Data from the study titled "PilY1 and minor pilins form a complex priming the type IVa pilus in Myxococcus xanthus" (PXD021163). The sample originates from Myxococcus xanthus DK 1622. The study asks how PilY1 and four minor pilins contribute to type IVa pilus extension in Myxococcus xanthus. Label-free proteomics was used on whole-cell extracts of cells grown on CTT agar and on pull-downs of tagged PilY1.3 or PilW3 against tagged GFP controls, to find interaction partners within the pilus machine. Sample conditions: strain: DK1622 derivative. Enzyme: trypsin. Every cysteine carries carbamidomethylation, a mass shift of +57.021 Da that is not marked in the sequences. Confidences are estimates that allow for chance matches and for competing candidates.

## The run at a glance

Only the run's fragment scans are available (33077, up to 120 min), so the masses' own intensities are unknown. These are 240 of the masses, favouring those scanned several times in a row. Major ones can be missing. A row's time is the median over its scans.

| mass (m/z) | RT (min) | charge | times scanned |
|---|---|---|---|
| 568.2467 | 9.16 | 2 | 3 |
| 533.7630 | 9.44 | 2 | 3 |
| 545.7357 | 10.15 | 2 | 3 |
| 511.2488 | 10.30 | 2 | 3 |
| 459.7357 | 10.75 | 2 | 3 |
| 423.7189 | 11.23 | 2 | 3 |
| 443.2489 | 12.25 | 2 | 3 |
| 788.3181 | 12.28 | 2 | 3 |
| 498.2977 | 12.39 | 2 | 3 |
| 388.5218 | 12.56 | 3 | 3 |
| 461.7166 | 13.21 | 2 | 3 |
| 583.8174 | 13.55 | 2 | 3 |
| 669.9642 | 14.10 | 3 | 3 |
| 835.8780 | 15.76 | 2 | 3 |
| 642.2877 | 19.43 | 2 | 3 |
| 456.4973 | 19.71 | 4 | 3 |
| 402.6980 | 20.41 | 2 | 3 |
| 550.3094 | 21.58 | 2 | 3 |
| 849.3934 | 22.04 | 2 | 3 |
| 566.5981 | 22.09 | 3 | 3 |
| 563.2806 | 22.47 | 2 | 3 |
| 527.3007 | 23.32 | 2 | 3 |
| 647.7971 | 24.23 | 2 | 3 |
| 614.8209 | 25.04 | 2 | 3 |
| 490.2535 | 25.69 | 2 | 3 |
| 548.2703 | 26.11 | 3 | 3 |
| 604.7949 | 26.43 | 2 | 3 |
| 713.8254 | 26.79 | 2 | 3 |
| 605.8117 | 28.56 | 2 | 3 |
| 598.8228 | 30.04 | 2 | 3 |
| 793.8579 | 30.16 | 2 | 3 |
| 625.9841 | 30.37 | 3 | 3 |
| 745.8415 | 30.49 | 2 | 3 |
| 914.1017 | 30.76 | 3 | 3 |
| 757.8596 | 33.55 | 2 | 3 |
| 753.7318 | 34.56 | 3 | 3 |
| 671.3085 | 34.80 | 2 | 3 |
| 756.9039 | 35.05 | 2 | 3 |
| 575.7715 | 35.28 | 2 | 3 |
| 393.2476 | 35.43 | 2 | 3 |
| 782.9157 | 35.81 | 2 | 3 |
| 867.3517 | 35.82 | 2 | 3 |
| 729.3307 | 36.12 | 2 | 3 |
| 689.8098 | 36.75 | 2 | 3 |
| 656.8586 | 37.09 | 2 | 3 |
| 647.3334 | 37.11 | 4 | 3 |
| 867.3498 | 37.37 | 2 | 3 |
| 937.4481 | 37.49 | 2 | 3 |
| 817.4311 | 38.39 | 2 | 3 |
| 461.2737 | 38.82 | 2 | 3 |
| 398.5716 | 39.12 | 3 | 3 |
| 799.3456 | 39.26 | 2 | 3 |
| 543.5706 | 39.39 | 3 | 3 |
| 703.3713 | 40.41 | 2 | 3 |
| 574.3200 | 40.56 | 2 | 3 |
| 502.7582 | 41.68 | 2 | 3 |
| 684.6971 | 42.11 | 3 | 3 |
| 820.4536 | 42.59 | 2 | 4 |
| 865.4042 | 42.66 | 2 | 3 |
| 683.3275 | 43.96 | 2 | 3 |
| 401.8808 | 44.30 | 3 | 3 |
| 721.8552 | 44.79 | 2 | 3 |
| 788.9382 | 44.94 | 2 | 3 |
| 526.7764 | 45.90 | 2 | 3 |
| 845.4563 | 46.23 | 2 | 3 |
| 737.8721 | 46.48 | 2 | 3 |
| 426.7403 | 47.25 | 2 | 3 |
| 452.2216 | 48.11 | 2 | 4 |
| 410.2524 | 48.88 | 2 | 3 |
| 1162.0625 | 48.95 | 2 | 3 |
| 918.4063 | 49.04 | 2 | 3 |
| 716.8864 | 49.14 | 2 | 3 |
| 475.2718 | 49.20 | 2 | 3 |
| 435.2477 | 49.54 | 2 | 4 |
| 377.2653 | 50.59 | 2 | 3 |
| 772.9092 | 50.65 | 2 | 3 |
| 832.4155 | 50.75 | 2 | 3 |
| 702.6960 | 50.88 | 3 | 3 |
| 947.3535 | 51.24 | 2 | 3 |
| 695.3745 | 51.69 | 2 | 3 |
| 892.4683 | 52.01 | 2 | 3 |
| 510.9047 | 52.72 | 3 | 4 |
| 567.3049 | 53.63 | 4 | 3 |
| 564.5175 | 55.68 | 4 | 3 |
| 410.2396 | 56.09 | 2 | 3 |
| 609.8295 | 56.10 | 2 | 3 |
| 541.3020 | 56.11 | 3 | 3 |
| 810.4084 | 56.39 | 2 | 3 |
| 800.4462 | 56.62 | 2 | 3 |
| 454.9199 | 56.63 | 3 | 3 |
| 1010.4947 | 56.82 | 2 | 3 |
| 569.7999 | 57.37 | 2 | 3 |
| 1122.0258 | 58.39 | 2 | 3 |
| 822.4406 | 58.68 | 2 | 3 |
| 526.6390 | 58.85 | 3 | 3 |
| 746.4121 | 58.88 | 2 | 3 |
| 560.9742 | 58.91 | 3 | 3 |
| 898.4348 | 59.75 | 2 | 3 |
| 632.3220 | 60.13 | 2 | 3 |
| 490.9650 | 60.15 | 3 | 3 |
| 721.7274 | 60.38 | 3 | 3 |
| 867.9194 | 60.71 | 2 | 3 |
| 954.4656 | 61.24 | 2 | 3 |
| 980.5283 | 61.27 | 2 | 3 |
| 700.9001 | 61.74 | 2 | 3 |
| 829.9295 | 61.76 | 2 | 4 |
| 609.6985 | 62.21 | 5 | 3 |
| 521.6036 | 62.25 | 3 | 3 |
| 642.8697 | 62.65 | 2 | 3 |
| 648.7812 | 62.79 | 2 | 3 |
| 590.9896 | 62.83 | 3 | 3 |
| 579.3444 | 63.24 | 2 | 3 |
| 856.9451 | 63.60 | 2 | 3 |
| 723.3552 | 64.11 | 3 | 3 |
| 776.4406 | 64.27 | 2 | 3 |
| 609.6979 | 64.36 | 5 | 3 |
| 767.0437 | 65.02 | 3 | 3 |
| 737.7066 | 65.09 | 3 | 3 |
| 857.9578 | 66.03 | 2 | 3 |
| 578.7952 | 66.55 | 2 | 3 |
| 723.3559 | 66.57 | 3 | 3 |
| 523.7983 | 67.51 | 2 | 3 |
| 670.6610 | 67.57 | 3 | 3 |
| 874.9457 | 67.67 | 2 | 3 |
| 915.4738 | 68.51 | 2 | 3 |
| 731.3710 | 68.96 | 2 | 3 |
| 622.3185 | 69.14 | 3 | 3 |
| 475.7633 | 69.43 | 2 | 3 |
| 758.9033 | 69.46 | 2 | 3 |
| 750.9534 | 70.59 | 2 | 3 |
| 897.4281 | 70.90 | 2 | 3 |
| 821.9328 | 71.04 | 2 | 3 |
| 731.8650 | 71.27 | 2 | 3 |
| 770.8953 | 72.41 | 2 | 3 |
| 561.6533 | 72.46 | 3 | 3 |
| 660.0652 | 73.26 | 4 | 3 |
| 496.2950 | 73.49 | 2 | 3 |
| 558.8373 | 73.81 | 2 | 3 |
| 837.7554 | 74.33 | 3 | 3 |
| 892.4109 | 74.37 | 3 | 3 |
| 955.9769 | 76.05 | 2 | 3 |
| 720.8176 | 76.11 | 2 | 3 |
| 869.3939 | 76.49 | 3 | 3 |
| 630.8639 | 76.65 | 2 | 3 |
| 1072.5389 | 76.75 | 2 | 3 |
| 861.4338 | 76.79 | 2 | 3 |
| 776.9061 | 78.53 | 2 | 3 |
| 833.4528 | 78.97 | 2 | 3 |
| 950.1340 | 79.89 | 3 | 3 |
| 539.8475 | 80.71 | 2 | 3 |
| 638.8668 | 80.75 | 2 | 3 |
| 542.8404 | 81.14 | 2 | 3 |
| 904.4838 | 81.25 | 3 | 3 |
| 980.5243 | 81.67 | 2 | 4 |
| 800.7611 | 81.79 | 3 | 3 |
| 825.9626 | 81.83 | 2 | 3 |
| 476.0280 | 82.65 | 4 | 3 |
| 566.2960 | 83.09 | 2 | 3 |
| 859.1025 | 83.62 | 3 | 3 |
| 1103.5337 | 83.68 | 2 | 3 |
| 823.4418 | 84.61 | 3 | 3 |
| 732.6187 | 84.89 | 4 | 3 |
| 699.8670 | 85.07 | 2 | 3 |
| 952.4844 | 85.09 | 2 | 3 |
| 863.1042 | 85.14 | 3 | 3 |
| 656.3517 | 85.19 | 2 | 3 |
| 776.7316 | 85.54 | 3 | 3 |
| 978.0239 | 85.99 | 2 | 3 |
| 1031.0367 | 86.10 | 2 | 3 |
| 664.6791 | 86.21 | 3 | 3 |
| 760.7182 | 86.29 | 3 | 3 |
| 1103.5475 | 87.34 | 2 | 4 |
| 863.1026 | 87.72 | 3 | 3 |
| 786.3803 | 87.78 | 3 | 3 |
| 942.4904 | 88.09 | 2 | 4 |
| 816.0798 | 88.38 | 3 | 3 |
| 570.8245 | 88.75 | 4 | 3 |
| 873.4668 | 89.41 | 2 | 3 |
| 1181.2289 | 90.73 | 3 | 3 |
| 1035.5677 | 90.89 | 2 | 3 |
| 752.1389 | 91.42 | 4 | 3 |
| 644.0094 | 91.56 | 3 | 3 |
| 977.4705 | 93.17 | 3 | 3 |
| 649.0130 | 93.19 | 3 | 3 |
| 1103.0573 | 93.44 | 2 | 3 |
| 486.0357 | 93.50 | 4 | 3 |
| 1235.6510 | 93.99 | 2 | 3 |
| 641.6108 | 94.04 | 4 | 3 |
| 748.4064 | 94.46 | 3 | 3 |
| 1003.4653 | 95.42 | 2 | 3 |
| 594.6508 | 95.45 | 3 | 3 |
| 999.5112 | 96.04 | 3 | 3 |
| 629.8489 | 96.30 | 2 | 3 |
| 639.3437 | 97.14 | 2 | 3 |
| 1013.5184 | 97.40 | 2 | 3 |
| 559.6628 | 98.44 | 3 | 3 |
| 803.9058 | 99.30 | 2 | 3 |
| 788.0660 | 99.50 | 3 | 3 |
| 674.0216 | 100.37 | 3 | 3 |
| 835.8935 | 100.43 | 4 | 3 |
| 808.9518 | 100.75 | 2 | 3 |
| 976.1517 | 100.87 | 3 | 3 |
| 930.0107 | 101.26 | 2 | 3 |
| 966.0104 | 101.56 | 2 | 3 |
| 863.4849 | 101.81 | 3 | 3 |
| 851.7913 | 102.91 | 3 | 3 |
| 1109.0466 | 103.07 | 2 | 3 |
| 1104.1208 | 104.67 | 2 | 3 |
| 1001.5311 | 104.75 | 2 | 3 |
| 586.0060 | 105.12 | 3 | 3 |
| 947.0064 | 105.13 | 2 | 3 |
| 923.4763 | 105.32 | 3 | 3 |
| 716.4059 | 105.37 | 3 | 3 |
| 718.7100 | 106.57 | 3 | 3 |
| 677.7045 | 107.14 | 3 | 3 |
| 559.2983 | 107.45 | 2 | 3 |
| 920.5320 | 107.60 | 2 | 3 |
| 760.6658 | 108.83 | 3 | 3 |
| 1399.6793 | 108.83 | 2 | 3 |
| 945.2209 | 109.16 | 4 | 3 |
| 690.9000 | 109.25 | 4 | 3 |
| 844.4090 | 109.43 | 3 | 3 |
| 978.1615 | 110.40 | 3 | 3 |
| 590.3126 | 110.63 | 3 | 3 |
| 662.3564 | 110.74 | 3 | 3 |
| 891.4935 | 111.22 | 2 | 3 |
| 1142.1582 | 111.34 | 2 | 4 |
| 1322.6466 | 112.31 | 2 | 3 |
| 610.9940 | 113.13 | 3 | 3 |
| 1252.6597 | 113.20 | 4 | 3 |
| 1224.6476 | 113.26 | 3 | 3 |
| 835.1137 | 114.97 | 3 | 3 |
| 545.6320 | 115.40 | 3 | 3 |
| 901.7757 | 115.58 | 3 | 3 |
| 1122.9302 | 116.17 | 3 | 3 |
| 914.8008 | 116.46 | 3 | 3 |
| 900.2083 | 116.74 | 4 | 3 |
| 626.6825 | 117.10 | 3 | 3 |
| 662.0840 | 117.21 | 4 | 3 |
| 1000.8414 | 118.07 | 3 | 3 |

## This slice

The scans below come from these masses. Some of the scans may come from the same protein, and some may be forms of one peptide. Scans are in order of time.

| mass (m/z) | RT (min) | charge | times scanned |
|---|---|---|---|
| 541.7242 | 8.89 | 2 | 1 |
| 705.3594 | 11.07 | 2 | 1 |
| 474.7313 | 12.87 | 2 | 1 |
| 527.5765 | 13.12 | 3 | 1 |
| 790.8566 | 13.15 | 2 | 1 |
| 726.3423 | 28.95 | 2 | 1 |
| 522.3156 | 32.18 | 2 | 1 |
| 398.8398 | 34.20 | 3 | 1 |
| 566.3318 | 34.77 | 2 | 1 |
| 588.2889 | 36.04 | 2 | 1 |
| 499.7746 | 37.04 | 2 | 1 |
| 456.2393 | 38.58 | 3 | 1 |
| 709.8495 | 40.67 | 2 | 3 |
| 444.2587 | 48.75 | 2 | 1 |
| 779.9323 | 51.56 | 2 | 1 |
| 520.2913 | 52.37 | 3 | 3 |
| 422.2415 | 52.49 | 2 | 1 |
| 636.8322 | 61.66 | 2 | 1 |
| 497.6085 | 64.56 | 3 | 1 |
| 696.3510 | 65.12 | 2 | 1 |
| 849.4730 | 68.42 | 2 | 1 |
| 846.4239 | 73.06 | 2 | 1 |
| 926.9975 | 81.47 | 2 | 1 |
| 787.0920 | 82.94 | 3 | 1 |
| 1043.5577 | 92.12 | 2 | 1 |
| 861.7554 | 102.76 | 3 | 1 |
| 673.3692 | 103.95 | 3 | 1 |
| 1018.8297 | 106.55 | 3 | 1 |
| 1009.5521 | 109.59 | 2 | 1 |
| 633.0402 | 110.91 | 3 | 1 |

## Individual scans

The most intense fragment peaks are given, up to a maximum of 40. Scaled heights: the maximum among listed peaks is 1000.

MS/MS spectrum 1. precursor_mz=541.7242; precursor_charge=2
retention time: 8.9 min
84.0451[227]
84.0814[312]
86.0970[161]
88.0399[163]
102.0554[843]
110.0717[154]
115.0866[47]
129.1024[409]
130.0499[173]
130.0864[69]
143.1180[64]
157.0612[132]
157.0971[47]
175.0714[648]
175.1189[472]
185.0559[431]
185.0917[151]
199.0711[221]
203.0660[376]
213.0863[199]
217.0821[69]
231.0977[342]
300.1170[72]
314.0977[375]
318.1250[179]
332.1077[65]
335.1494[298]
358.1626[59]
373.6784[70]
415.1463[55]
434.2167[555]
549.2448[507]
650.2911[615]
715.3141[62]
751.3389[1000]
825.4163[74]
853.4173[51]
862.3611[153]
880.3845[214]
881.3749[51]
Fragment ions: 175.1189 y1+, 335.1494 y2+, 434.2167 y3+, 549.2448 y4+, 650.2911 y5+, 751.3389 y6+, 880.3845 y7+, 203.0660 b2+, 332.1077 b3+, 318.1250 y2-NH3+, 185.0559 b2-H2O+, 314.0977 b3-H2O+, 415.1463 b4-H2O+, 88.0399 a1+, 175.0714 a2+, 199.0711 int SE-H2O, 213.0863 int ET-H2O, 217.0821 int SE, 231.0977 int ET, 84.0451 E-H2O immonium, 102.0554 E immonium
Proposed sequence: DSETTDVCR (confidence 0.99)
Source protein: UDP-N-acetylglucosamine 1-carboxyvinyltransferase (murA, Q1D2Q7)

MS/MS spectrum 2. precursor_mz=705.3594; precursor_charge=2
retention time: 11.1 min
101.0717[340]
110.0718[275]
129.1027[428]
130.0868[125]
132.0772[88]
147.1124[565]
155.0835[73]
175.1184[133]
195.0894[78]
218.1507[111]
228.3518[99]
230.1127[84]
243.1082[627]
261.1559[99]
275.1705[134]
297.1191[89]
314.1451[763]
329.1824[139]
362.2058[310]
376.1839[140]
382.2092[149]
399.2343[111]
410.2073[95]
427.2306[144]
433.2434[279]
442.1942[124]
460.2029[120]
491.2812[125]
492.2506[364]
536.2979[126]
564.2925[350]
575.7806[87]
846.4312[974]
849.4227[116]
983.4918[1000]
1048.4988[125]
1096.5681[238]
Fragment ions: 147.1124 y1+, 218.1507 y2+, 275.1705 y3+, 362.2058 y4+, 433.2434 y5+, 846.4312 y9+, 983.4918 y10+, 492.2506 y10++, 1096.5681 y11+, 243.1082 b3+, 314.1451 b4+, 427.2306 b5+, 564.2925 b6+, 849.4227 b9+, 1048.4988 b11+, 129.1027 y1-H2O+, 130.0868 y1-NH3+, 297.1191 b4-NH3+, 410.2073 b5-NH3+, 399.2343 a5+, 536.2979 a6+, 195.0894 int HG, 101.0717 Q immonium, 110.0718 H immonium
Proposed sequence: GGQALHGEVQASGAK (confidence 0.99)
Source protein: UDP-N-acetylglucosamine 1-carboxyvinyltransferase (murA, Q1D2Q7)

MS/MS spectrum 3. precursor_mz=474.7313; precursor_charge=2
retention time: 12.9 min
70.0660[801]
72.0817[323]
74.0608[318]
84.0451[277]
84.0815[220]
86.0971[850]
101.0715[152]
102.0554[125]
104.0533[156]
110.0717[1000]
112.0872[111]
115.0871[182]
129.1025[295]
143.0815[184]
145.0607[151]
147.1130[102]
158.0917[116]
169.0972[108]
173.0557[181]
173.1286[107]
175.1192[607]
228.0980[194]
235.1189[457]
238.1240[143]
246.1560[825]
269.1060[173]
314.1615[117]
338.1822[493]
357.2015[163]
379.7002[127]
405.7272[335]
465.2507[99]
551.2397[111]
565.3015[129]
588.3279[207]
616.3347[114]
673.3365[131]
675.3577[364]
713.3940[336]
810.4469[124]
Fragment ions: 175.1192 y1+, 338.1822 y2+, 588.3279 y4+, 675.3577 y5+, 173.0557 b2+, 158.0917 y1-NH3+, 379.7002 y6-H2O++, 145.0607 a2+, 74.0608 T immonium, 86.0971 L/I immonium, 110.0717 H immonium, 112.0872 R-NH3 immonium
Proposed sequence: DGTSLHYR (confidence 0.99)
Source protein: Hydrolase, alpha/beta fold family (MXAN_0158, Q1DFY2)

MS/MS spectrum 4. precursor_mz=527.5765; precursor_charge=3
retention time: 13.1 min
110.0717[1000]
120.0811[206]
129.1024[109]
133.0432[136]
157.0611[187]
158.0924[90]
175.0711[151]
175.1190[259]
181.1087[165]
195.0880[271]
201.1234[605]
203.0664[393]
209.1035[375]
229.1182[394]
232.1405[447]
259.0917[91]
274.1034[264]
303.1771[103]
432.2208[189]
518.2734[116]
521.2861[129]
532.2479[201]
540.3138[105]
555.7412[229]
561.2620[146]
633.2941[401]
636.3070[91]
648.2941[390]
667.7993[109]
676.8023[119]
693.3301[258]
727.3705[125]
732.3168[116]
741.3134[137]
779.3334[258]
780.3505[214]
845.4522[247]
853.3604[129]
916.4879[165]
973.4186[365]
Fragment ions: 175.1190 y1+, 232.1405 y2+, 432.2208 y4+, 561.2620 y5+, 648.2941 y6+, 779.3334 y7+, 973.4186 y9+, 555.7412 y10++, 676.8023 y12++, 229.1182 b2+, 158.0924 y1-NH3+, 667.7993 y12-H2O++, 732.3168 y13-H2O++, 201.1234 a2+, 195.0880 int HG, 259.0917 int EE, 110.0717 H immonium
Proposed sequence: VEELHGHMSEAEGR (confidence 0.99)
Source protein: Aldehyde dehydrogenase family protein (MXAN_2841, Q1D8H1)

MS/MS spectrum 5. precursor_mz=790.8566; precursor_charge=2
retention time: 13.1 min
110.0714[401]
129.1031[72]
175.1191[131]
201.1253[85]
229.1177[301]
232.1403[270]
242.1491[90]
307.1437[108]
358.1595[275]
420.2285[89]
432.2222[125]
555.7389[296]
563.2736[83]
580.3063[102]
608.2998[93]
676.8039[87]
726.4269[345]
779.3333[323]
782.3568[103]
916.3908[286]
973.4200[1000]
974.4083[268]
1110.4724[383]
The same neutral mass as scan 4, in a different charge state and at about the same time. Recurring here: that scan's b2+, y1+, y2+, y4+, y7+, y9+, y10++ and y12++.
Fragment ions: 175.1191 y1+, 232.1403 y2+, 432.2222 y4+, 779.3333 y7+, 916.3908 y8+, 973.4200 y9+, 1110.4724 y10+, 555.7389 y10++, 676.8039 y12++, 229.1177 b2+, 358.1595 b3+, 608.2998 b5+, 201.1253 a2+, 580.3063 a5+, 110.0714 H immonium
Proposed sequence: VEELHGHMSEAEGR (confidence 0.99)
Source protein: Aldehyde dehydrogenase family protein (MXAN_2841, Q1D8H1)

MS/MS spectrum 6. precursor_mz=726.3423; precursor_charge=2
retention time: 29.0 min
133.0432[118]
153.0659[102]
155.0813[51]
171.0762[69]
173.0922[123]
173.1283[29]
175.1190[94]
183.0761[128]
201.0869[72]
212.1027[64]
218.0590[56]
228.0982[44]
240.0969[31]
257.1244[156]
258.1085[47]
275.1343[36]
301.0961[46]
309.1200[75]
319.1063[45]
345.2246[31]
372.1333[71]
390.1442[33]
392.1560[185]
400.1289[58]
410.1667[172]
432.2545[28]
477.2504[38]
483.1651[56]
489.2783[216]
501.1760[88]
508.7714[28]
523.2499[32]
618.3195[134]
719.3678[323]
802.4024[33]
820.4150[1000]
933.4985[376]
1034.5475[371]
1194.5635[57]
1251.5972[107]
Fragment ions: 175.1190 y1+, 345.2246 y3+, 432.2545 y4+, 489.2783 y5+, 618.3195 y6+, 719.3678 y7+, 820.4150 y8+, 933.4985 y9+, 1034.5475 y10+, 1251.5972 y12+, 201.0869 b2+, 258.1085 b3+, 802.4024 y8-H2O+, 508.7714 y10-H2O++, 183.0761 b2-H2O+, 240.0969 b3-H2O+, 400.1289 b4-H2O+, 501.1760 b5-H2O+, 173.0922 a2+, 218.0590 int GC, 301.0961 int GCT-H2O, 319.1063 int GCT, 390.1442 int AGCT, 133.0432 C(cam) immonium
Proposed sequence: EAGCTITTEGSGLR (confidence 0.99)
Source protein: UDP-N-acetylglucosamine 1-carboxyvinyltransferase (murA, Q1D2Q7)

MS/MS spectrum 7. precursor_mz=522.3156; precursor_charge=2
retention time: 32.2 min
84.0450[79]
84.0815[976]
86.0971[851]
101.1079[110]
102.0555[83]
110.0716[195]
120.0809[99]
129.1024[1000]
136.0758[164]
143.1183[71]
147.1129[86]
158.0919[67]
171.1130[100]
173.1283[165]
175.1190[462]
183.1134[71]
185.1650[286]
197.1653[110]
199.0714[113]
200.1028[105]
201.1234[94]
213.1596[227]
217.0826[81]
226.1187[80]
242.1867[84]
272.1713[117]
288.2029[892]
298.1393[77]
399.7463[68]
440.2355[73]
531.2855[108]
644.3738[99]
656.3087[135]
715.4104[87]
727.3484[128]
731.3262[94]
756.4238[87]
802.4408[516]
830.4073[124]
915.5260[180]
Fragment ions: 175.1190 y1+, 288.2029 y2+, 531.2855 y5+, 644.3738 y6+, 715.4104 y7+, 802.4408 y8+, 915.5260 y9+, 242.1867 b2+, 756.4238 b8+, 158.0919 y1-NH3+, 101.1079 a1+, 143.1183 int LG-CO, 171.1130 int LG, 173.1283 int LS-CO, 183.1134 int LS-H2O, 201.1234 int LS, 84.0815 K-NH3 immonium, 86.0971 L/I immonium
Proposed sequence: KLSALGADIR (confidence 0.99)
Source protein: UDP-N-acetylglucosamine 1-carboxyvinyltransferase (murA, Q1D2Q7)

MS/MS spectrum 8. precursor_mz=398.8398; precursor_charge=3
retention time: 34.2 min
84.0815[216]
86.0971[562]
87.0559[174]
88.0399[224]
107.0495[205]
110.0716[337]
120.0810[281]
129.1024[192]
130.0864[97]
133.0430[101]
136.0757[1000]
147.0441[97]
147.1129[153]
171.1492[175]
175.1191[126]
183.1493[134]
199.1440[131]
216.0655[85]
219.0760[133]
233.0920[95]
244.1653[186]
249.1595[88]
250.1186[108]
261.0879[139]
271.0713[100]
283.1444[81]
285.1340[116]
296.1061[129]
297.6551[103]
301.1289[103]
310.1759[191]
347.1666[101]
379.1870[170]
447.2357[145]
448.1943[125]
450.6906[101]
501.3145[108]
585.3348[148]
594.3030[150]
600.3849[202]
Fragment ions: 147.1129 y1+, 310.1759 y2+, 447.2357 y3+, 594.3030 y4+, 297.6551 y4++, 379.1870 y5++, 129.1024 y1-H2O+, 130.0864 y1-NH3+, 450.6906 y6-NH3++, 261.0879 b2-NH3+, 87.0559 a1+, 250.1186 a2+, 285.1340 int FH, 301.1289 int HY, 448.1943 int YFH, 84.0815 K-NH3 immonium, 110.0716 H immonium, 120.0810 F immonium, 133.0430 C(cam) immonium, 136.0757 Y immonium
Proposed sequence: NYCYFHYK (confidence 0.99)
Source protein: Vegetative protein (MXAN_2083, Q1DAL1)

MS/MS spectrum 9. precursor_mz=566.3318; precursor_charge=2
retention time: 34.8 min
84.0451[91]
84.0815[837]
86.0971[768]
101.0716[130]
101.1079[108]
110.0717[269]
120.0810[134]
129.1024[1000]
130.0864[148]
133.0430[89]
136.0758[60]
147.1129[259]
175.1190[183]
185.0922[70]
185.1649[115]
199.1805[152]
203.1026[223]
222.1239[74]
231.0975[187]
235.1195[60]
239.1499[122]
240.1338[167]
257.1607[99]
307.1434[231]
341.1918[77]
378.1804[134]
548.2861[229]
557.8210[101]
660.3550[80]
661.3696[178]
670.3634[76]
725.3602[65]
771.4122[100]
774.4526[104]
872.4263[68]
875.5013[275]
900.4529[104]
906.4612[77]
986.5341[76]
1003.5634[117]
Fragment ions: 147.1129 y1+, 307.1434 y2+, 378.1804 y3+, 548.2861 y5+, 661.3696 y6+, 774.4526 y7+, 875.5013 y8+, 1003.5634 y9+, 257.1607 b2+, 129.1024 y1-H2O+, 130.0864 y1-NH3+, 986.5341 y9-NH3+, 239.1499 b2-H2O+, 240.1338 b2-NH3+, 101.1079 a1+, 557.8210 parent-NH3++, 84.0451 Q-NH3 immonium, 84.0815 K-NH3 immonium, 86.0971 L/I immonium, 101.0716 Q immonium, 133.0430 C(cam) immonium
Proposed sequence: KQTILGLACK (confidence 0.99)
Source protein: Hydrolase, alpha/beta fold family (MXAN_0158, Q1DFY2)

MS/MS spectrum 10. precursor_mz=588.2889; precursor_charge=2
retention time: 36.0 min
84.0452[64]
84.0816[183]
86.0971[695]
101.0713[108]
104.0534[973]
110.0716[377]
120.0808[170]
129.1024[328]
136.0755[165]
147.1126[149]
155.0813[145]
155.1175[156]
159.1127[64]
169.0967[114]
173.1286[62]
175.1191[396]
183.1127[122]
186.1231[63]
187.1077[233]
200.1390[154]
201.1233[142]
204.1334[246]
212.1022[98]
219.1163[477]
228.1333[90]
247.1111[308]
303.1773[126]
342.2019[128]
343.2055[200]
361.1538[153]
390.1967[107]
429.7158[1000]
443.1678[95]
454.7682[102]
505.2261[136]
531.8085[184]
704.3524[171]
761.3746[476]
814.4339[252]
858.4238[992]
Fragment ions: 175.1191 y1+, 303.1773 y3+, 704.3524 y7+, 761.3746 y8+, 858.4238 y9+, 429.7158 y9++, 187.1077 b2+, 169.0967 b2-H2O+, 159.1127 a2+, 155.0813 int PG, 212.1022 int PGG, 443.1678 int PGGCA, 86.0971 L/I immonium, 104.0534 M immonium
Proposed sequence: VSMPGGCAIGAR (confidence 0.99)
Source protein: UDP-N-acetylglucosamine 1-carboxyvinyltransferase (murA, Q1D2Q7)

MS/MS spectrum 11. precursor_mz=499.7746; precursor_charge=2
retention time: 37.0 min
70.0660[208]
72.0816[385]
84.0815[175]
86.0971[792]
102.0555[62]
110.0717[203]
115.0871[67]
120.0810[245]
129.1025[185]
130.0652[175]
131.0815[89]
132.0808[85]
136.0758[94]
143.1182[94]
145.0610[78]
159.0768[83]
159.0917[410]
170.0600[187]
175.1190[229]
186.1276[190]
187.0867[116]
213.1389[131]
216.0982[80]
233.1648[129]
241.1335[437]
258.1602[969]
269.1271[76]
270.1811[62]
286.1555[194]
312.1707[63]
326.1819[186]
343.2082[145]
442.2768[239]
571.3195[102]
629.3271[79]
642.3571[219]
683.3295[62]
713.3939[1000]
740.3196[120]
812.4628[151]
Fragment ions: 175.1190 y1+, 343.2082 y3+, 442.2768 y4+, 571.3195 y5+, 642.3571 y6+, 713.3939 y7+, 812.4628 y8+, 286.1555 b2+, 326.1819 y3-NH3+, 258.1602 a2+, 70.0660 P immonium, 72.0816 V immonium, 102.0555 E immonium, 159.0917 W immonium
Proposed sequence: WVAAEVPAR (confidence 0.99)
Source protein: Hydrolase, alpha/beta fold family (MXAN_0158, Q1DFY2)

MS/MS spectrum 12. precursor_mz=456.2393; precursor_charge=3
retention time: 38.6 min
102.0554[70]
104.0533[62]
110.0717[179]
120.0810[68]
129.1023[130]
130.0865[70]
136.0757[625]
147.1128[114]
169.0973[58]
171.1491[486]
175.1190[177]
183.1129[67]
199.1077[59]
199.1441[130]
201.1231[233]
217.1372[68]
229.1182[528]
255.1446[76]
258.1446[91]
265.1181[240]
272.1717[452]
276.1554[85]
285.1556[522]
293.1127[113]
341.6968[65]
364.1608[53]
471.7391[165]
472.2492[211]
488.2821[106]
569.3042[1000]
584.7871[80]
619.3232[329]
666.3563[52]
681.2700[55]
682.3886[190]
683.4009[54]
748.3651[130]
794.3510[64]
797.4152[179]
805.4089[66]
Fragment ions: 147.1128 y1+, 276.1554 y2+, 805.4089 y7+, 471.7391 y8++, 584.7871 y10++, 199.1441 b2+, 129.1023 y1-H2O+, 130.0865 y1-NH3+, 258.1446 y2-H2O+, 171.1491 a2+, 364.1608 int PEH, 681.2700 int PEHMDA, 102.0554 E immonium, 104.0533 M immonium, 110.0717 H immonium
Proposed sequence: VVPEHMDALVEK (confidence 0.90)
Source protein: UDP-N-acetylglucosamine 1-carboxyvinyltransferase (murA, Q1D2Q7)

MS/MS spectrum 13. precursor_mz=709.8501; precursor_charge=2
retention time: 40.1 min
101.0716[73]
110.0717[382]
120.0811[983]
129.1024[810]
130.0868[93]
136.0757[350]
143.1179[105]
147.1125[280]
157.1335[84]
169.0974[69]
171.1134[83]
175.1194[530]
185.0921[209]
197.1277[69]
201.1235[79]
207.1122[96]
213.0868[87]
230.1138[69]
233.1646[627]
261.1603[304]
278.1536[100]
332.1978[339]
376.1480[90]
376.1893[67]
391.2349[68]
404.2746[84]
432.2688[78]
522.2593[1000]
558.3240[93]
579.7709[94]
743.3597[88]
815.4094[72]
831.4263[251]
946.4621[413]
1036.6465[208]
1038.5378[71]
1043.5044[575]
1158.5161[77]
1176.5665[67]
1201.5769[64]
Fragment ions: 175.1194 y1+, 831.4263 y7+, 946.4621 y8+, 1043.5044 y9+, 522.2593 y9++, 1158.5161 y10+, 579.7709 y10++, 261.1603 b2+, 376.1893 b3+, 233.1646 a2+, 185.0921 int DP-CO, 213.0868 int DP, 230.1138 int QT, 101.0716 Q immonium, 120.0811 F immonium
Proposed sequence: FLDPDGQEQTLR (confidence 0.90)
Source protein: Peptide deformylase (def, Q1DCD6)

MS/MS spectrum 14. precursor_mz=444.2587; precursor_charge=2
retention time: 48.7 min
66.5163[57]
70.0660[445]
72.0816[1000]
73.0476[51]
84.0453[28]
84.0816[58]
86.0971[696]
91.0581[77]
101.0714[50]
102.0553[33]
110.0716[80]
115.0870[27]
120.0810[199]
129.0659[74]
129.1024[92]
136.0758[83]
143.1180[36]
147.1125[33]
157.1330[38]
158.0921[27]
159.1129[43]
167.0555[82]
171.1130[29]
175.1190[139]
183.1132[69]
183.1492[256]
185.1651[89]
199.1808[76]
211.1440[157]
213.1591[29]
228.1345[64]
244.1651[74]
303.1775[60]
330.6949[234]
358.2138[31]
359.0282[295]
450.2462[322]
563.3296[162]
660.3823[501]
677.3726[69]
Fragment ions: 175.1190 y1+, 303.1775 y3+, 450.2462 y4+, 563.3296 y5+, 660.3823 y6+, 330.6949 y6++, 129.0659 b2+, 228.1345 b3+, 158.0921 y1-NH3+, 101.0714 a2+, 143.1180 int AV-CO, 171.1130 int AV, 183.1492 int PL-CO, 211.1440 int PL, 358.2138 int PLF, 70.0660 P immonium, 72.0816 V immonium, 86.0971 L/I immonium, 120.0810 F immonium
Proposed sequence: GAVPLFAGR (confidence 0.99)
Source protein: Aldehyde dehydrogenase family protein (MXAN_2841, Q1D8H1)

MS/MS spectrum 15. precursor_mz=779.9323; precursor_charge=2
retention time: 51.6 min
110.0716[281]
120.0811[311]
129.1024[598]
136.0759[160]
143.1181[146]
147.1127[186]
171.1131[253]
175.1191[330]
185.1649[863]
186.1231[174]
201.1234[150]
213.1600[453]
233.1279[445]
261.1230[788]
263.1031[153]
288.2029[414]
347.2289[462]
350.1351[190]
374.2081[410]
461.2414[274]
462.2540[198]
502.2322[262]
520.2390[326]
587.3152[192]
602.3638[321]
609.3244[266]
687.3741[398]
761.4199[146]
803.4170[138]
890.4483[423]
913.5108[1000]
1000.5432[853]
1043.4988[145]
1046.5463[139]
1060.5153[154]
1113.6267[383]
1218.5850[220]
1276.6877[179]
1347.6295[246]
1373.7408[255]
Fragment ions: 175.1191 y1+, 602.3638 y6+, 913.5108 y9+, 1000.5432 y10+, 1113.6267 y11+, 1276.6877 y12+, 1373.7408 y13+, 687.3741 y13++, 186.1231 b2+, 374.2081 int PYL, 461.2414 int PYLS, 136.0759 Y immonium
Proposed sequence: GKPYLSPVDGTVLGR (confidence 0.99)
Source protein: Aldehyde dehydrogenase family protein (MXAN_2841, Q1D8H1)

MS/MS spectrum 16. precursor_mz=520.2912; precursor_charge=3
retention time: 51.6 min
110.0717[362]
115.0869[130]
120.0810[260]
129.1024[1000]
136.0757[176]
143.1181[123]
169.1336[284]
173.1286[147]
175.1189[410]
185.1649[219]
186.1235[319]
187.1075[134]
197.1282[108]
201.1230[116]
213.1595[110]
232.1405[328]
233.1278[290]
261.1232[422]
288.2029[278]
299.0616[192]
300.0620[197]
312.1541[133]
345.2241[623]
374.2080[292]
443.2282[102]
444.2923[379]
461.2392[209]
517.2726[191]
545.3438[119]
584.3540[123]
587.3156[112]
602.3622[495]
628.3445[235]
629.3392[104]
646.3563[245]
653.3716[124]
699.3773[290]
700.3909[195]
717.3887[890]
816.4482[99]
Same neutral mass as scan 15, in a different charge state and at about the same time. Shared peaks include scan 15's b2+, y1+ and y6+.
Fragment ions: 175.1189 y1+, 232.1405 y2+, 345.2241 y3+, 444.2923 y4+, 545.3438 y5+, 602.3622 y6+, 717.3887 y7+, 186.1235 b2+, 646.3563 b6+, 584.3540 y6-H2O+, 699.3773 y7-H2O+, 628.3445 b6-H2O+, 169.1336 int PV-CO, 173.1286 int LS-CO, 185.1649 int VL-CO, 197.1282 int PV, 201.1230 int LS, 213.1595 int VL, 233.1278 int PY-CO, 261.1232 int PY, 312.1541 int PVD, 374.2080 int PYL, 461.2392 int PYLS, 136.0757 Y immonium
Proposed sequence: GKPYLSPVDGTVLGR (confidence 0.99)
Source protein: Aldehyde dehydrogenase family protein (MXAN_2841, Q1D8H1)

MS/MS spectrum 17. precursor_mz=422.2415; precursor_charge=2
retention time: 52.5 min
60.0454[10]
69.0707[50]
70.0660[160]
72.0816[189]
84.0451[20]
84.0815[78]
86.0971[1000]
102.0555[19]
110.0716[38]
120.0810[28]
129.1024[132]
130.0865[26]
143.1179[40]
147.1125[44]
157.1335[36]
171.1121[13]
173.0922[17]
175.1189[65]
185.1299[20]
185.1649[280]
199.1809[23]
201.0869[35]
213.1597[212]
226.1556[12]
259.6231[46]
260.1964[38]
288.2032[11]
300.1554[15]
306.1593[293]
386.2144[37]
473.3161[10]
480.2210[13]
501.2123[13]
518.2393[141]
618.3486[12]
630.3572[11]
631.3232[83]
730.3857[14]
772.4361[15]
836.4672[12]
Fragment ions: 175.1189 y1+, 306.1593 y2+, 518.2393 y4+, 259.6231 y4++, 631.3232 y5+, 730.3857 y6+, 213.1597 b2+, 501.2123 y4-NH3+, 185.1649 a2+, 70.0660 P immonium, 72.0816 V immonium, 86.0971 L/I immonium
Proposed sequence: LVIPDMR (confidence 0.95)
Source protein: Hydrolase, alpha/beta fold family (MXAN_0158, Q1DFY2)

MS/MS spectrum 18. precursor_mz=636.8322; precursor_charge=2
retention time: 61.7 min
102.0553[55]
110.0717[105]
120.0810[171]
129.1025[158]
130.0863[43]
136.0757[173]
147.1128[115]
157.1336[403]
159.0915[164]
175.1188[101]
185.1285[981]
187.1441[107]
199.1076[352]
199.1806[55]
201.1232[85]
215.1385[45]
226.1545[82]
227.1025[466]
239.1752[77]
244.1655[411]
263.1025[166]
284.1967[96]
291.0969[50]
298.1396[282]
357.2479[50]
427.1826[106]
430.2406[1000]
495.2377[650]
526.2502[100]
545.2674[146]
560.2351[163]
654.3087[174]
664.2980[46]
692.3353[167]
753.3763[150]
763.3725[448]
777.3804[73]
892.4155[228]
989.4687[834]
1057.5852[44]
Fragment ions: 175.1188 y1+, 430.2406 y4+, 545.2674 y5+, 692.3353 y6+, 763.3725 y7+, 892.4155 y8+, 989.4687 y9+, 495.2377 y9++, 185.1285 b2+, 284.1967 b3+, 157.1336 a2+, 199.1076 int PT, 227.1025 int PE, 263.1025 int FD, 298.1396 int PEA, 560.2351 int PEAFD, 102.0553 E immonium, 120.0810 F immonium
Proposed sequence: ALVPEAFDPTGR (confidence 0.99)
Source protein: Aldehyde dehydrogenase family protein (MXAN_2841, Q1D8H1)

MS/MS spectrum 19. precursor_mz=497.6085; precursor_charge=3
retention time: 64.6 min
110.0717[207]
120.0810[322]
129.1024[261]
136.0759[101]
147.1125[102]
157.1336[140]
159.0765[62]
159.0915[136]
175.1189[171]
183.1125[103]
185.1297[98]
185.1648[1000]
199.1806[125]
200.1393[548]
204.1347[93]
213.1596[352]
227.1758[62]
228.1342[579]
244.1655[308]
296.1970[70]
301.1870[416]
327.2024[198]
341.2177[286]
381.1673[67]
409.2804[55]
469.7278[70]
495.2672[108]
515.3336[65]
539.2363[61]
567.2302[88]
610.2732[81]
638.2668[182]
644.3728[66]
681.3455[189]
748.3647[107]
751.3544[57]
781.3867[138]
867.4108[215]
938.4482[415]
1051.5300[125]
Fragment ions: 147.1125 y1+, 204.1347 y2+, 301.1870 y3+, 495.2672 y5+, 681.3455 y6+, 867.4108 y8+, 938.4482 y9+, 469.7278 y9++, 1051.5300 y10+, 213.1596 b2+, 327.2024 b3+, 129.1024 y1-H2O+, 185.1648 a2+, 157.1336 int IA-CO, 185.1297 int IA, 199.1806 int LI-CO, 200.1393 int LN-CO, 227.1758 int LI, 228.1342 int LN, 341.2177 int LNL, 381.1673 int WGH, 110.0717 H immonium, 159.0915 W immonium
Proposed sequence: VLNLIAGEWGHPGK (confidence 0.99)
Source protein: Aldehyde dehydrogenase family protein (MXAN_2841, Q1D8H1)

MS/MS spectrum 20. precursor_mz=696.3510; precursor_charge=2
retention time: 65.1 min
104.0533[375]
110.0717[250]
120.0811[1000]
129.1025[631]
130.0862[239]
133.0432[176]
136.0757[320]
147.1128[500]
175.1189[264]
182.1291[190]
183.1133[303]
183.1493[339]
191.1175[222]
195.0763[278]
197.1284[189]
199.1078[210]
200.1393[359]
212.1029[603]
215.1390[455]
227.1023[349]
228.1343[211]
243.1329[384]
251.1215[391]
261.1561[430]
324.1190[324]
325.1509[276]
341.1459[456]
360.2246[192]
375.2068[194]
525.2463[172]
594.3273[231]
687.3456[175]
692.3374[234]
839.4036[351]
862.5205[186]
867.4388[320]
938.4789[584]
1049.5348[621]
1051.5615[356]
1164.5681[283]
Fragment ions: 147.1128 y1+, 261.1561 y3+, 360.2246 y4+, 594.3273 y6+, 867.4388 y8+, 938.4789 y9+, 1051.5615 y10+, 212.1029 b2+, 341.1459 b3+, 129.1025 y1-H2O+, 130.0862 y1-NH3+, 195.0763 b2-NH3+, 324.1190 b3-NH3+, 687.3456 parent-H2O++, 199.1078 int PE-CO, 215.1390 int EI-CO, 227.1023 int PE, 243.1329 int EI, 120.0811 F immonium, 133.0432 C(cam) immonium
Proposed sequence: NPEIACLSFVGGK (confidence 0.99)
Source protein: Aldehyde dehydrogenase family protein (MXAN_2841, Q1D8H1)

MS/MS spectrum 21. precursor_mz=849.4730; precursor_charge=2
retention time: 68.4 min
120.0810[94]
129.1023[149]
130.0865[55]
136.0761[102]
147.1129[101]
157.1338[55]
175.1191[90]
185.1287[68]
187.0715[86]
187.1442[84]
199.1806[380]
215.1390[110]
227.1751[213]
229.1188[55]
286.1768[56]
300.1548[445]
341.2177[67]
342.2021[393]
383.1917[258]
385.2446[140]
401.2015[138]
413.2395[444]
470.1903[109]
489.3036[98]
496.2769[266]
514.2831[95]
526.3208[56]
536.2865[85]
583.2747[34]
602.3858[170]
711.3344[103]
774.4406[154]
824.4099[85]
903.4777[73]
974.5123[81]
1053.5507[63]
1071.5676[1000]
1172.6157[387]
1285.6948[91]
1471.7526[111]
Fragment ions: 147.1129 y1+, 489.3036 y4+, 602.3858 y5+, 774.4406 y7+, 903.4777 y8+, 974.5123 y9+, 1071.5676 y10+, 536.2865 y10++, 1172.6157 y11+, 1285.6948 y12+, 1471.7526 y14+, 227.1751 b2+, 342.2021 b3+, 413.2395 b4+, 526.3208 b5+, 129.1023 y1-H2O+, 130.0865 y1-NH3+, 1053.5507 y10-H2O+, 199.1806 a2+, 385.2446 a4+, 157.1338 int AL-CO, 185.1287 int AL, 187.0715 int DA, 187.1442 int LT-CO, 215.1390 int LT, 229.1188 int ID, 286.1768 int ALT, 300.1548 int IDA, 401.2015 int DALT, 470.1903 int PAEGD, 583.2747 int PAEGDI
Proposed sequence: IIDALTPAEGDIQLTK (confidence 0.99)
Source protein: isochorismatase (MXAN_3644, Q1D692)

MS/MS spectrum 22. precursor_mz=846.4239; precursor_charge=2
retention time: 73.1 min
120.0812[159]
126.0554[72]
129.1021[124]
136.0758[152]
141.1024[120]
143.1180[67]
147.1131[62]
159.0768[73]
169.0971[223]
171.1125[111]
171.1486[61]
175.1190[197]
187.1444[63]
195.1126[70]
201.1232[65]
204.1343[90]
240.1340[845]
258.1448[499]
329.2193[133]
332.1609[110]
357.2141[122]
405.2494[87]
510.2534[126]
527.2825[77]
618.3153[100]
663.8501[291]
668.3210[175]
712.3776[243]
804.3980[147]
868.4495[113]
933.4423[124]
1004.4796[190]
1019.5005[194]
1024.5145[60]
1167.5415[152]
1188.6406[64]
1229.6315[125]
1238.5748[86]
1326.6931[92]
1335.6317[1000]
Fragment ions: 175.1190 y1+, 618.3153 y5+, 804.3980 y6+, 933.4423 y7+, 1004.4796 y8+, 1167.5415 y9+, 1238.5748 y10+, 1335.6317 y11+, 668.3210 y11++, 159.0768 b2+, 258.1448 b3+, 357.2141 b4+, 240.1340 b3-H2O+, 329.2193 a4+, 141.1024 int PA-CO, 169.0971 int PA, 332.1609 int PAY, 136.0758 Y immonium
Proposed sequence: ASVVPAYAEWSNLER (confidence 0.99)
Source protein: Aldehyde dehydrogenase family protein (MXAN_2841, Q1D8H1)

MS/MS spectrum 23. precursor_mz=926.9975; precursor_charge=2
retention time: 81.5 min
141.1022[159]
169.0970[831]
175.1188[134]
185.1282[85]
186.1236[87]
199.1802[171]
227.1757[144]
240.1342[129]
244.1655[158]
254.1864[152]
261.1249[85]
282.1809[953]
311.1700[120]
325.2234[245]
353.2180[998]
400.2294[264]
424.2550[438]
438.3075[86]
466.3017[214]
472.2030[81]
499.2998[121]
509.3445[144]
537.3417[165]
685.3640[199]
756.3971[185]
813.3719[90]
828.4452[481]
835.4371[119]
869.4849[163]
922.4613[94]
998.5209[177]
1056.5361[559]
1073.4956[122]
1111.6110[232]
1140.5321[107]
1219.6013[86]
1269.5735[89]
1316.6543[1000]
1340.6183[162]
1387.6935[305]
Fragment ions: 244.1655 y2+, 828.4452 y8+, 1056.5361 y10+, 1219.6013 y11+, 1316.6543 y12+, 1387.6935 y13+, 185.1282 b2+, 282.1809 b3+, 353.2180 b4+, 466.3017 b5+, 537.3417 b6+, 254.1864 a3+, 325.2234 a4+, 438.3075 a5+, 509.3445 a6+, 141.1022 int PA-CO, 169.0970 int PA, 261.1249 int PY, 472.2030 int PGTTD
Proposed sequence: ALPAIAPYPMPGTTDLPK (confidence 0.99)
Source protein: isochorismatase (MXAN_3644, Q1D692)
Apparently also in the isolation window: SVQSLAESMSGMASQTLK [z=2] - 835.4371 y8+, 922.4613 y9+, 1140.5321 y11+, 1269.5735 y12+, 1340.6183 y13+

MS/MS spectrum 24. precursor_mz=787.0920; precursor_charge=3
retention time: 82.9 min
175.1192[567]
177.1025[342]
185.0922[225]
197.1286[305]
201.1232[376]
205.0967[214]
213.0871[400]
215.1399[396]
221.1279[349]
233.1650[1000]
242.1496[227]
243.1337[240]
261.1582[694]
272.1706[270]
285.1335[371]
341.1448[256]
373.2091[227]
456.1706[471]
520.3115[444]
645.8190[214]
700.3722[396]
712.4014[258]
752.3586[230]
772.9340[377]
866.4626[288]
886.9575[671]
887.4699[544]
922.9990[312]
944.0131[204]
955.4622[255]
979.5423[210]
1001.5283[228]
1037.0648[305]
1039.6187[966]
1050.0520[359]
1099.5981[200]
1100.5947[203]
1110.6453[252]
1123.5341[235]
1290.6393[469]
Fragment ions: 175.1192 y1+, 272.1706 y2+, 1039.6187 y9+, 520.3115 y9++, 1110.6453 y10+, 772.9340 y14++, 944.0131 y17++, 1001.5283 y18++, 1050.0520 y19++, 700.3722 y19+++, 261.1582 b2+, 955.4622 b9-H2O+, 233.1650 a2+, 341.1448 int PDQ, 456.1706 int PDQD
Proposed sequence: FLPDQDVSAYLAPHALLHVPR (confidence 0.90)
Source protein: Aldehyde dehydrogenase family protein (MXAN_2841, Q1D8H1)

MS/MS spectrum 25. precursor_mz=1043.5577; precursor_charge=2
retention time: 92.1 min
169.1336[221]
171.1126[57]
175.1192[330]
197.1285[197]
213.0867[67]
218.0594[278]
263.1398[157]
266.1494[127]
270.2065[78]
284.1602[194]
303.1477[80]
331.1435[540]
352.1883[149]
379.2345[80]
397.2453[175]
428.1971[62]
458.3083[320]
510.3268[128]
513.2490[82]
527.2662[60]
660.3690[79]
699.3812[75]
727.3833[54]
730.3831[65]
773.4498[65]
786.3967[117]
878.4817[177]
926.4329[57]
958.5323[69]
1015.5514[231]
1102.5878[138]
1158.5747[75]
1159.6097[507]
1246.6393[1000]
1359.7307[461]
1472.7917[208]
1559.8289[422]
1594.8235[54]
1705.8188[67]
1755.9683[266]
Fragment ions: 175.1192 y1+, 458.3083 y4+, 660.3690 y6+, 773.4498 y7+, 958.5323 y9+, 1015.5514 y10+, 1102.5878 y11+, 1159.6097 y12+, 1246.6393 y13+, 1359.7307 y14+, 1472.7917 y15+, 1559.8289 y16+, 1755.9683 y18+, 878.4817 y18++, 218.0594 b2+, 331.1435 b3+, 428.1971 b4+, 527.2662 b5+, 727.3833 b7+, 303.1477 a3+, 699.3812 a7+, 169.1336 int PV-CO, 171.1126 int GL, 197.1285 int PV, 266.1494 int PVS-H2O, 284.1602 int PVS, 397.2453 int LPVS, 510.3268 int PVSLI
Proposed sequence: CGLPVSLISGSGGQLSDALVR (confidence 0.90)
Source protein: Aldehyde dehydrogenase family protein (MXAN_2841, Q1D8H1)

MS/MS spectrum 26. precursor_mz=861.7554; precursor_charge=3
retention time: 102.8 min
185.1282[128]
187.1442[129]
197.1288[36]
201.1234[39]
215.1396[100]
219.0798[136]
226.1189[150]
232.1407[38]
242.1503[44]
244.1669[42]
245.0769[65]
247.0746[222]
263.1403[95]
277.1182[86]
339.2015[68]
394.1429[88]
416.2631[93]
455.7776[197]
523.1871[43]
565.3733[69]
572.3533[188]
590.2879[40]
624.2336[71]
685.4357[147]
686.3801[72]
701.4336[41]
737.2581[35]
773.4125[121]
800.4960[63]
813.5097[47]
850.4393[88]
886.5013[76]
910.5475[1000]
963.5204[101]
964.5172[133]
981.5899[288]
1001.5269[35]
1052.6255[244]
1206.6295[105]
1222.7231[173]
Fragment ions: 416.2631 y3+, 572.3533 y5+, 685.4357 y6+, 910.5475 y8+, 455.7776 y8++, 981.5899 y9+, 1052.6255 y10+, 1222.7231 y12+, 247.0746 b2+, 394.1429 b3+, 523.1871 b4+, 624.2336 b5+, 737.2581 b6-H2O+, 219.0798 a2+, 185.1282 int LA, 226.1189 int PQ, 242.1503 int QI, 277.1182 int FE, 339.2015 int PQI
Proposed sequence: DMFETMYSAEGVGLAAPQIGVLQR (confidence 0.99)
Source protein: Peptide deformylase (def, Q1DCD6)

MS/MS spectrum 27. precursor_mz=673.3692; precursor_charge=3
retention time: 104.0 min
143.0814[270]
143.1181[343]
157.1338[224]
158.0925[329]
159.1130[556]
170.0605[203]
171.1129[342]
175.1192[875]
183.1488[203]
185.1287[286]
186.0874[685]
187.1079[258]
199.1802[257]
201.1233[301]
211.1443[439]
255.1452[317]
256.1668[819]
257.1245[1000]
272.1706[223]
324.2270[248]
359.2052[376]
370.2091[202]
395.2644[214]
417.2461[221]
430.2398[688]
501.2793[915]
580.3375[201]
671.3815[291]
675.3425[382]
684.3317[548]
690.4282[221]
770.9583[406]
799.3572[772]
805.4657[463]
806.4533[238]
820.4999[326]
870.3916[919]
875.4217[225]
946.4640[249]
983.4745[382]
Fragment ions: 175.1192 y1+, 684.3317 y6+, 799.3572 y7+, 870.3916 y8+, 983.4745 y9+, 186.0874 b2+, 257.1245 b3+, 370.2091 b4+, 158.0925 a2+, 324.2270 int LPI, 395.2644 int ALPI
Proposed sequence: NAALPILASALLADGTSTYR (confidence 0.90)
Source protein: UDP-N-acetylglucosamine 1-carboxyvinyltransferase (murA, Q1D2Q7)
Apparently also in the isolation window: AALIGATGLAGQQFIAALKNHPSIELTGLAASPR [z=5] - 143.0814 b2+, 256.1668 b3+, 272.1706 y2+, 359.2052 y3+, 430.2398 y4+, 501.2793 y5+, 671.3815 y7+

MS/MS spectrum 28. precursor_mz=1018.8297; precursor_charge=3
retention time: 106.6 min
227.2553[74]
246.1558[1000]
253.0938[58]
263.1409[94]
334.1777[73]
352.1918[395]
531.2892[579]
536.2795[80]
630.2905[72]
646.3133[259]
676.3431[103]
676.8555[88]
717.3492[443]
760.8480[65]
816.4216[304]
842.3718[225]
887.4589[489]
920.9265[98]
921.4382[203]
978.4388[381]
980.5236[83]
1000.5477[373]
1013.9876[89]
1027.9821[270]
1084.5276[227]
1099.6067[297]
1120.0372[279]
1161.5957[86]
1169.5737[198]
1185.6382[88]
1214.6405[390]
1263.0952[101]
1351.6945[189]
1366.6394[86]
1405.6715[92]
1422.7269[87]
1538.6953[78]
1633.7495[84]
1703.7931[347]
Fragment ions: 246.1558 y2+, 531.2892 y5+, 646.3133 y6+, 717.3492 y7+, 816.4216 y8+, 887.4589 y9+, 1000.5477 y10+, 1099.6067 y11+, 1214.6405 y12+, 1351.6945 y13+, 676.3431 y13++, 1422.7269 y14+, 630.2905 b7+, 842.3718 b9+, 1703.7931 b18+, 920.9265 b19++, 978.4388 b20++, 1027.9821 b21++, 1084.5276 b22++, 1120.0372 b23++, 1169.5737 b24++, 253.0938 int HD
Proposed sequence: GSGQSGRPDGGFSLESLAHDVLAVADAVDAR (confidence 0.90)
Source protein: Hydrolase, alpha/beta fold family (MXAN_0158, Q1DFY2)

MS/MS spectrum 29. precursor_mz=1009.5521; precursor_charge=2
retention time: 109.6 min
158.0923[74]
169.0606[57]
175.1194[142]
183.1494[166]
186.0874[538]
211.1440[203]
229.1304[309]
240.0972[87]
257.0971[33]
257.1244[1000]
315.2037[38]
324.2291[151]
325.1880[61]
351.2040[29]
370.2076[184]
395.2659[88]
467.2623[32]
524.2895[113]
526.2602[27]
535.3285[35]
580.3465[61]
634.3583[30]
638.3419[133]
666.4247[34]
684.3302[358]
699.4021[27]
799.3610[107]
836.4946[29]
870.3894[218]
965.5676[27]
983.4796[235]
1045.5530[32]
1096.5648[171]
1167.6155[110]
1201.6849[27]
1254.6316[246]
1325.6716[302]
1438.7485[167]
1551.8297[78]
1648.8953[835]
Same neutral mass as scan 27, in a different charge state, but 6 min later. The peaks in common include that scan's b2+, b3+, b4+, y1+, y6+, y7+, y8+ and y9+.
Fragment ions: 175.1194 y1+, 526.2602 y4+, 684.3302 y6+, 799.3610 y7+, 870.3894 y8+, 983.4796 y9+, 1096.5648 y10+, 1167.6155 y11+, 1254.6316 y12+, 1325.6716 y13+, 1438.7485 y14+, 1551.8297 y15+, 1648.8953 y16+, 186.0874 b2+, 257.1244 b3+, 370.2076 b4+, 467.2623 b5+, 580.3465 b6+, 169.0606 b2-NH3+, 240.0972 b3-NH3+, 158.0923 a2+, 229.1304 a3+, 183.1494 int LP-CO, 211.1440 int LP, 324.2291 int LPI, 395.2659 int ALPI
Proposed sequence: NAALPILASALLADGTSTYR (confidence 0.99)
Source protein: UDP-N-acetylglucosamine 1-carboxyvinyltransferase (murA, Q1D2Q7)

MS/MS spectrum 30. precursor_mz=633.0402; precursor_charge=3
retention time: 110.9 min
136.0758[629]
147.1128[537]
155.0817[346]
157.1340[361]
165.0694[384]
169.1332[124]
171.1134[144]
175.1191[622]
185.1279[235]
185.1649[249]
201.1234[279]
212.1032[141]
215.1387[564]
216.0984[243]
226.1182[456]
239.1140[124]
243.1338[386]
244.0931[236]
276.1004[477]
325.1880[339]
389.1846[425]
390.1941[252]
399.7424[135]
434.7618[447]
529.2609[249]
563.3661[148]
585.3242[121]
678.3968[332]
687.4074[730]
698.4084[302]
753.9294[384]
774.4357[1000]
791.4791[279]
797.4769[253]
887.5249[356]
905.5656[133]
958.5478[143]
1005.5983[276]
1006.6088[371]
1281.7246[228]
Fragment ions: 147.1128 y1+, 687.4074 y7+, 774.4357 y8+, 887.5249 y9+, 958.5478 y10+, 243.1338 b2+, 585.3242 b6+, 698.4084 b7+, 797.4769 b8+, 215.1387 a2+
Proposed sequence: IEAGTLLVAAAISGGDVLVK (confidence 0.90)
Source protein: UDP-N-acetylglucosamine 1-carboxyvinyltransferase (murA, Q1D2Q7)
Apparently also in the isolation window: M[+15.9949]QLPQFQTLIDIFKR [z=3] - 175.1191 y1+, 276.1004 b2+, 389.1846 b3+, 563.3661 y4+, 678.3968 y5+, 791.4791 y6+

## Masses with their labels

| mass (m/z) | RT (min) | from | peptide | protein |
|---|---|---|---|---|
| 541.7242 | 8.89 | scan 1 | DSETTDVCR | murA |
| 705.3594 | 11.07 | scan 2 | GGQALHGEVQASGAK | murA |
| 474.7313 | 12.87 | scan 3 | DGTSLHYR | Hydrolase, alpha/beta fold family (Q1DFY2) |
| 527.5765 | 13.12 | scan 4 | VEELHGHMSEAEGR | Aldehyde dehydrogenase family protein (Q1D8H1) |
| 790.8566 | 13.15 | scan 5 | VEELHGHMSEAEGR | Aldehyde dehydrogenase family protein (Q1D8H1) |
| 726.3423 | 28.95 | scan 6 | EAGCTITTEGSGLR | murA |
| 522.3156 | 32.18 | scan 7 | KLSALGADIR | murA |
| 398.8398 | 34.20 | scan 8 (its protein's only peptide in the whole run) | NYCYFHYK | Vegetative protein (Q1DAL1) (rests on one peptide) |
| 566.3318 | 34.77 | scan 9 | KQTILGLACK | Hydrolase, alpha/beta fold family (Q1DFY2) |
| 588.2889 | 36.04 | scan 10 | VSMPGGCAIGAR | murA |
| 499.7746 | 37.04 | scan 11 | WVAAEVPAR | Hydrolase, alpha/beta fold family (Q1DFY2) |
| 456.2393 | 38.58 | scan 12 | VVPEHMDALVEK | murA |
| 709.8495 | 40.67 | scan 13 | FLDPDGQEQTLR | def |
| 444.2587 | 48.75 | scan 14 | GAVPLFAGR | Aldehyde dehydrogenase family protein (Q1D8H1) |
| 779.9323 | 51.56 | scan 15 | GKPYLSPVDGTVLGR | Aldehyde dehydrogenase family protein (Q1D8H1) |
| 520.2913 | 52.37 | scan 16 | GKPYLSPVDGTVLGR | Aldehyde dehydrogenase family protein (Q1D8H1) |
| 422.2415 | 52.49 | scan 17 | LVIPDMR | Hydrolase, alpha/beta fold family (Q1DFY2) |
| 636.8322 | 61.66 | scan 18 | ALVPEAFDPTGR | Aldehyde dehydrogenase family protein (Q1D8H1) |
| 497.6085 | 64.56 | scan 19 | VLNLIAGEWGHPGK | Aldehyde dehydrogenase family protein (Q1D8H1) |
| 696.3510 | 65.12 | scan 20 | NPEIACLSFVGGK | Aldehyde dehydrogenase family protein (Q1D8H1) |
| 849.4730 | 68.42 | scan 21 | IIDALTPAEGDIQLTK | isochorismatase (Q1D692) |
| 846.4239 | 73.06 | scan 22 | ASVVPAYAEWSNLER | Aldehyde dehydrogenase family protein (Q1D8H1) |
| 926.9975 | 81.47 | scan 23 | ALPAIAPYPMPGTTDLPK | isochorismatase (Q1D692) |
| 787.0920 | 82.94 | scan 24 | FLPDQDVSAYLAPHALLHVPR | Aldehyde dehydrogenase family protein (Q1D8H1) |
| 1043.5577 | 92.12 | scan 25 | CGLPVSLISGSGGQLSDALVR | Aldehyde dehydrogenase family protein (Q1D8H1) |
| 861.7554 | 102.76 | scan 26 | DMFETMYSAEGVGLAAPQIGVLQR | def |
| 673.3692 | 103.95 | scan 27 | NAALPILASALLADGTSTYR | murA |
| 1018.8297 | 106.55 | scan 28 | GSGQSGRPDGGFSLESLAHDVLAVADAVDAR | Hydrolase, alpha/beta fold family (Q1DFY2) |
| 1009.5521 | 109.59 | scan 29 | NAALPILASALLADGTSTYR | murA |
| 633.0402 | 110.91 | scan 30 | IEAGTLLVAAAISGGDVLVK | murA |

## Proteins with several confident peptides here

- Scans 1, 2, 6, 7, 10, 12, 27, 29 and 30: 8 peptides of UDP-N-acetylglucosamine 1-carboxyvinyltransferase (murA, Q1D2Q7). These scans cover residues 8-42, 67-75, 113-124, 236-255, 257-268, 271-284 and 407-416 of its 420 residues.
- Scans 3, 9, 11, 17 and 28: 5 peptides of Hydrolase, alpha/beta fold family (MXAN_0158, Q1DFY2). These scans cover residues 8-15, 51-88, 104-112 and 147-156 of its 261 residues.
- Scans 4, 5, 14, 15, 16, 18, 19, 20, 22, 24 and 25: 9 peptides of Aldehyde dehydrogenase family protein (MXAN_2841, Q1D8H1). These scans cover residues 2-16, 20-60, 205-238, 347-369 and 375-395 of its 514 residues.
- Scans 13 and 26: 2 peptides of Peptide deformylase (def, Q1DCD6). These scans cover residues 33-56 and 112-123 of its 177 residues.
- Scans 21 and 23: 2 peptides of isochorismatase (MXAN_3644, Q1D692). These scans cover residues 2-19 and 108-123 of its 299 residues.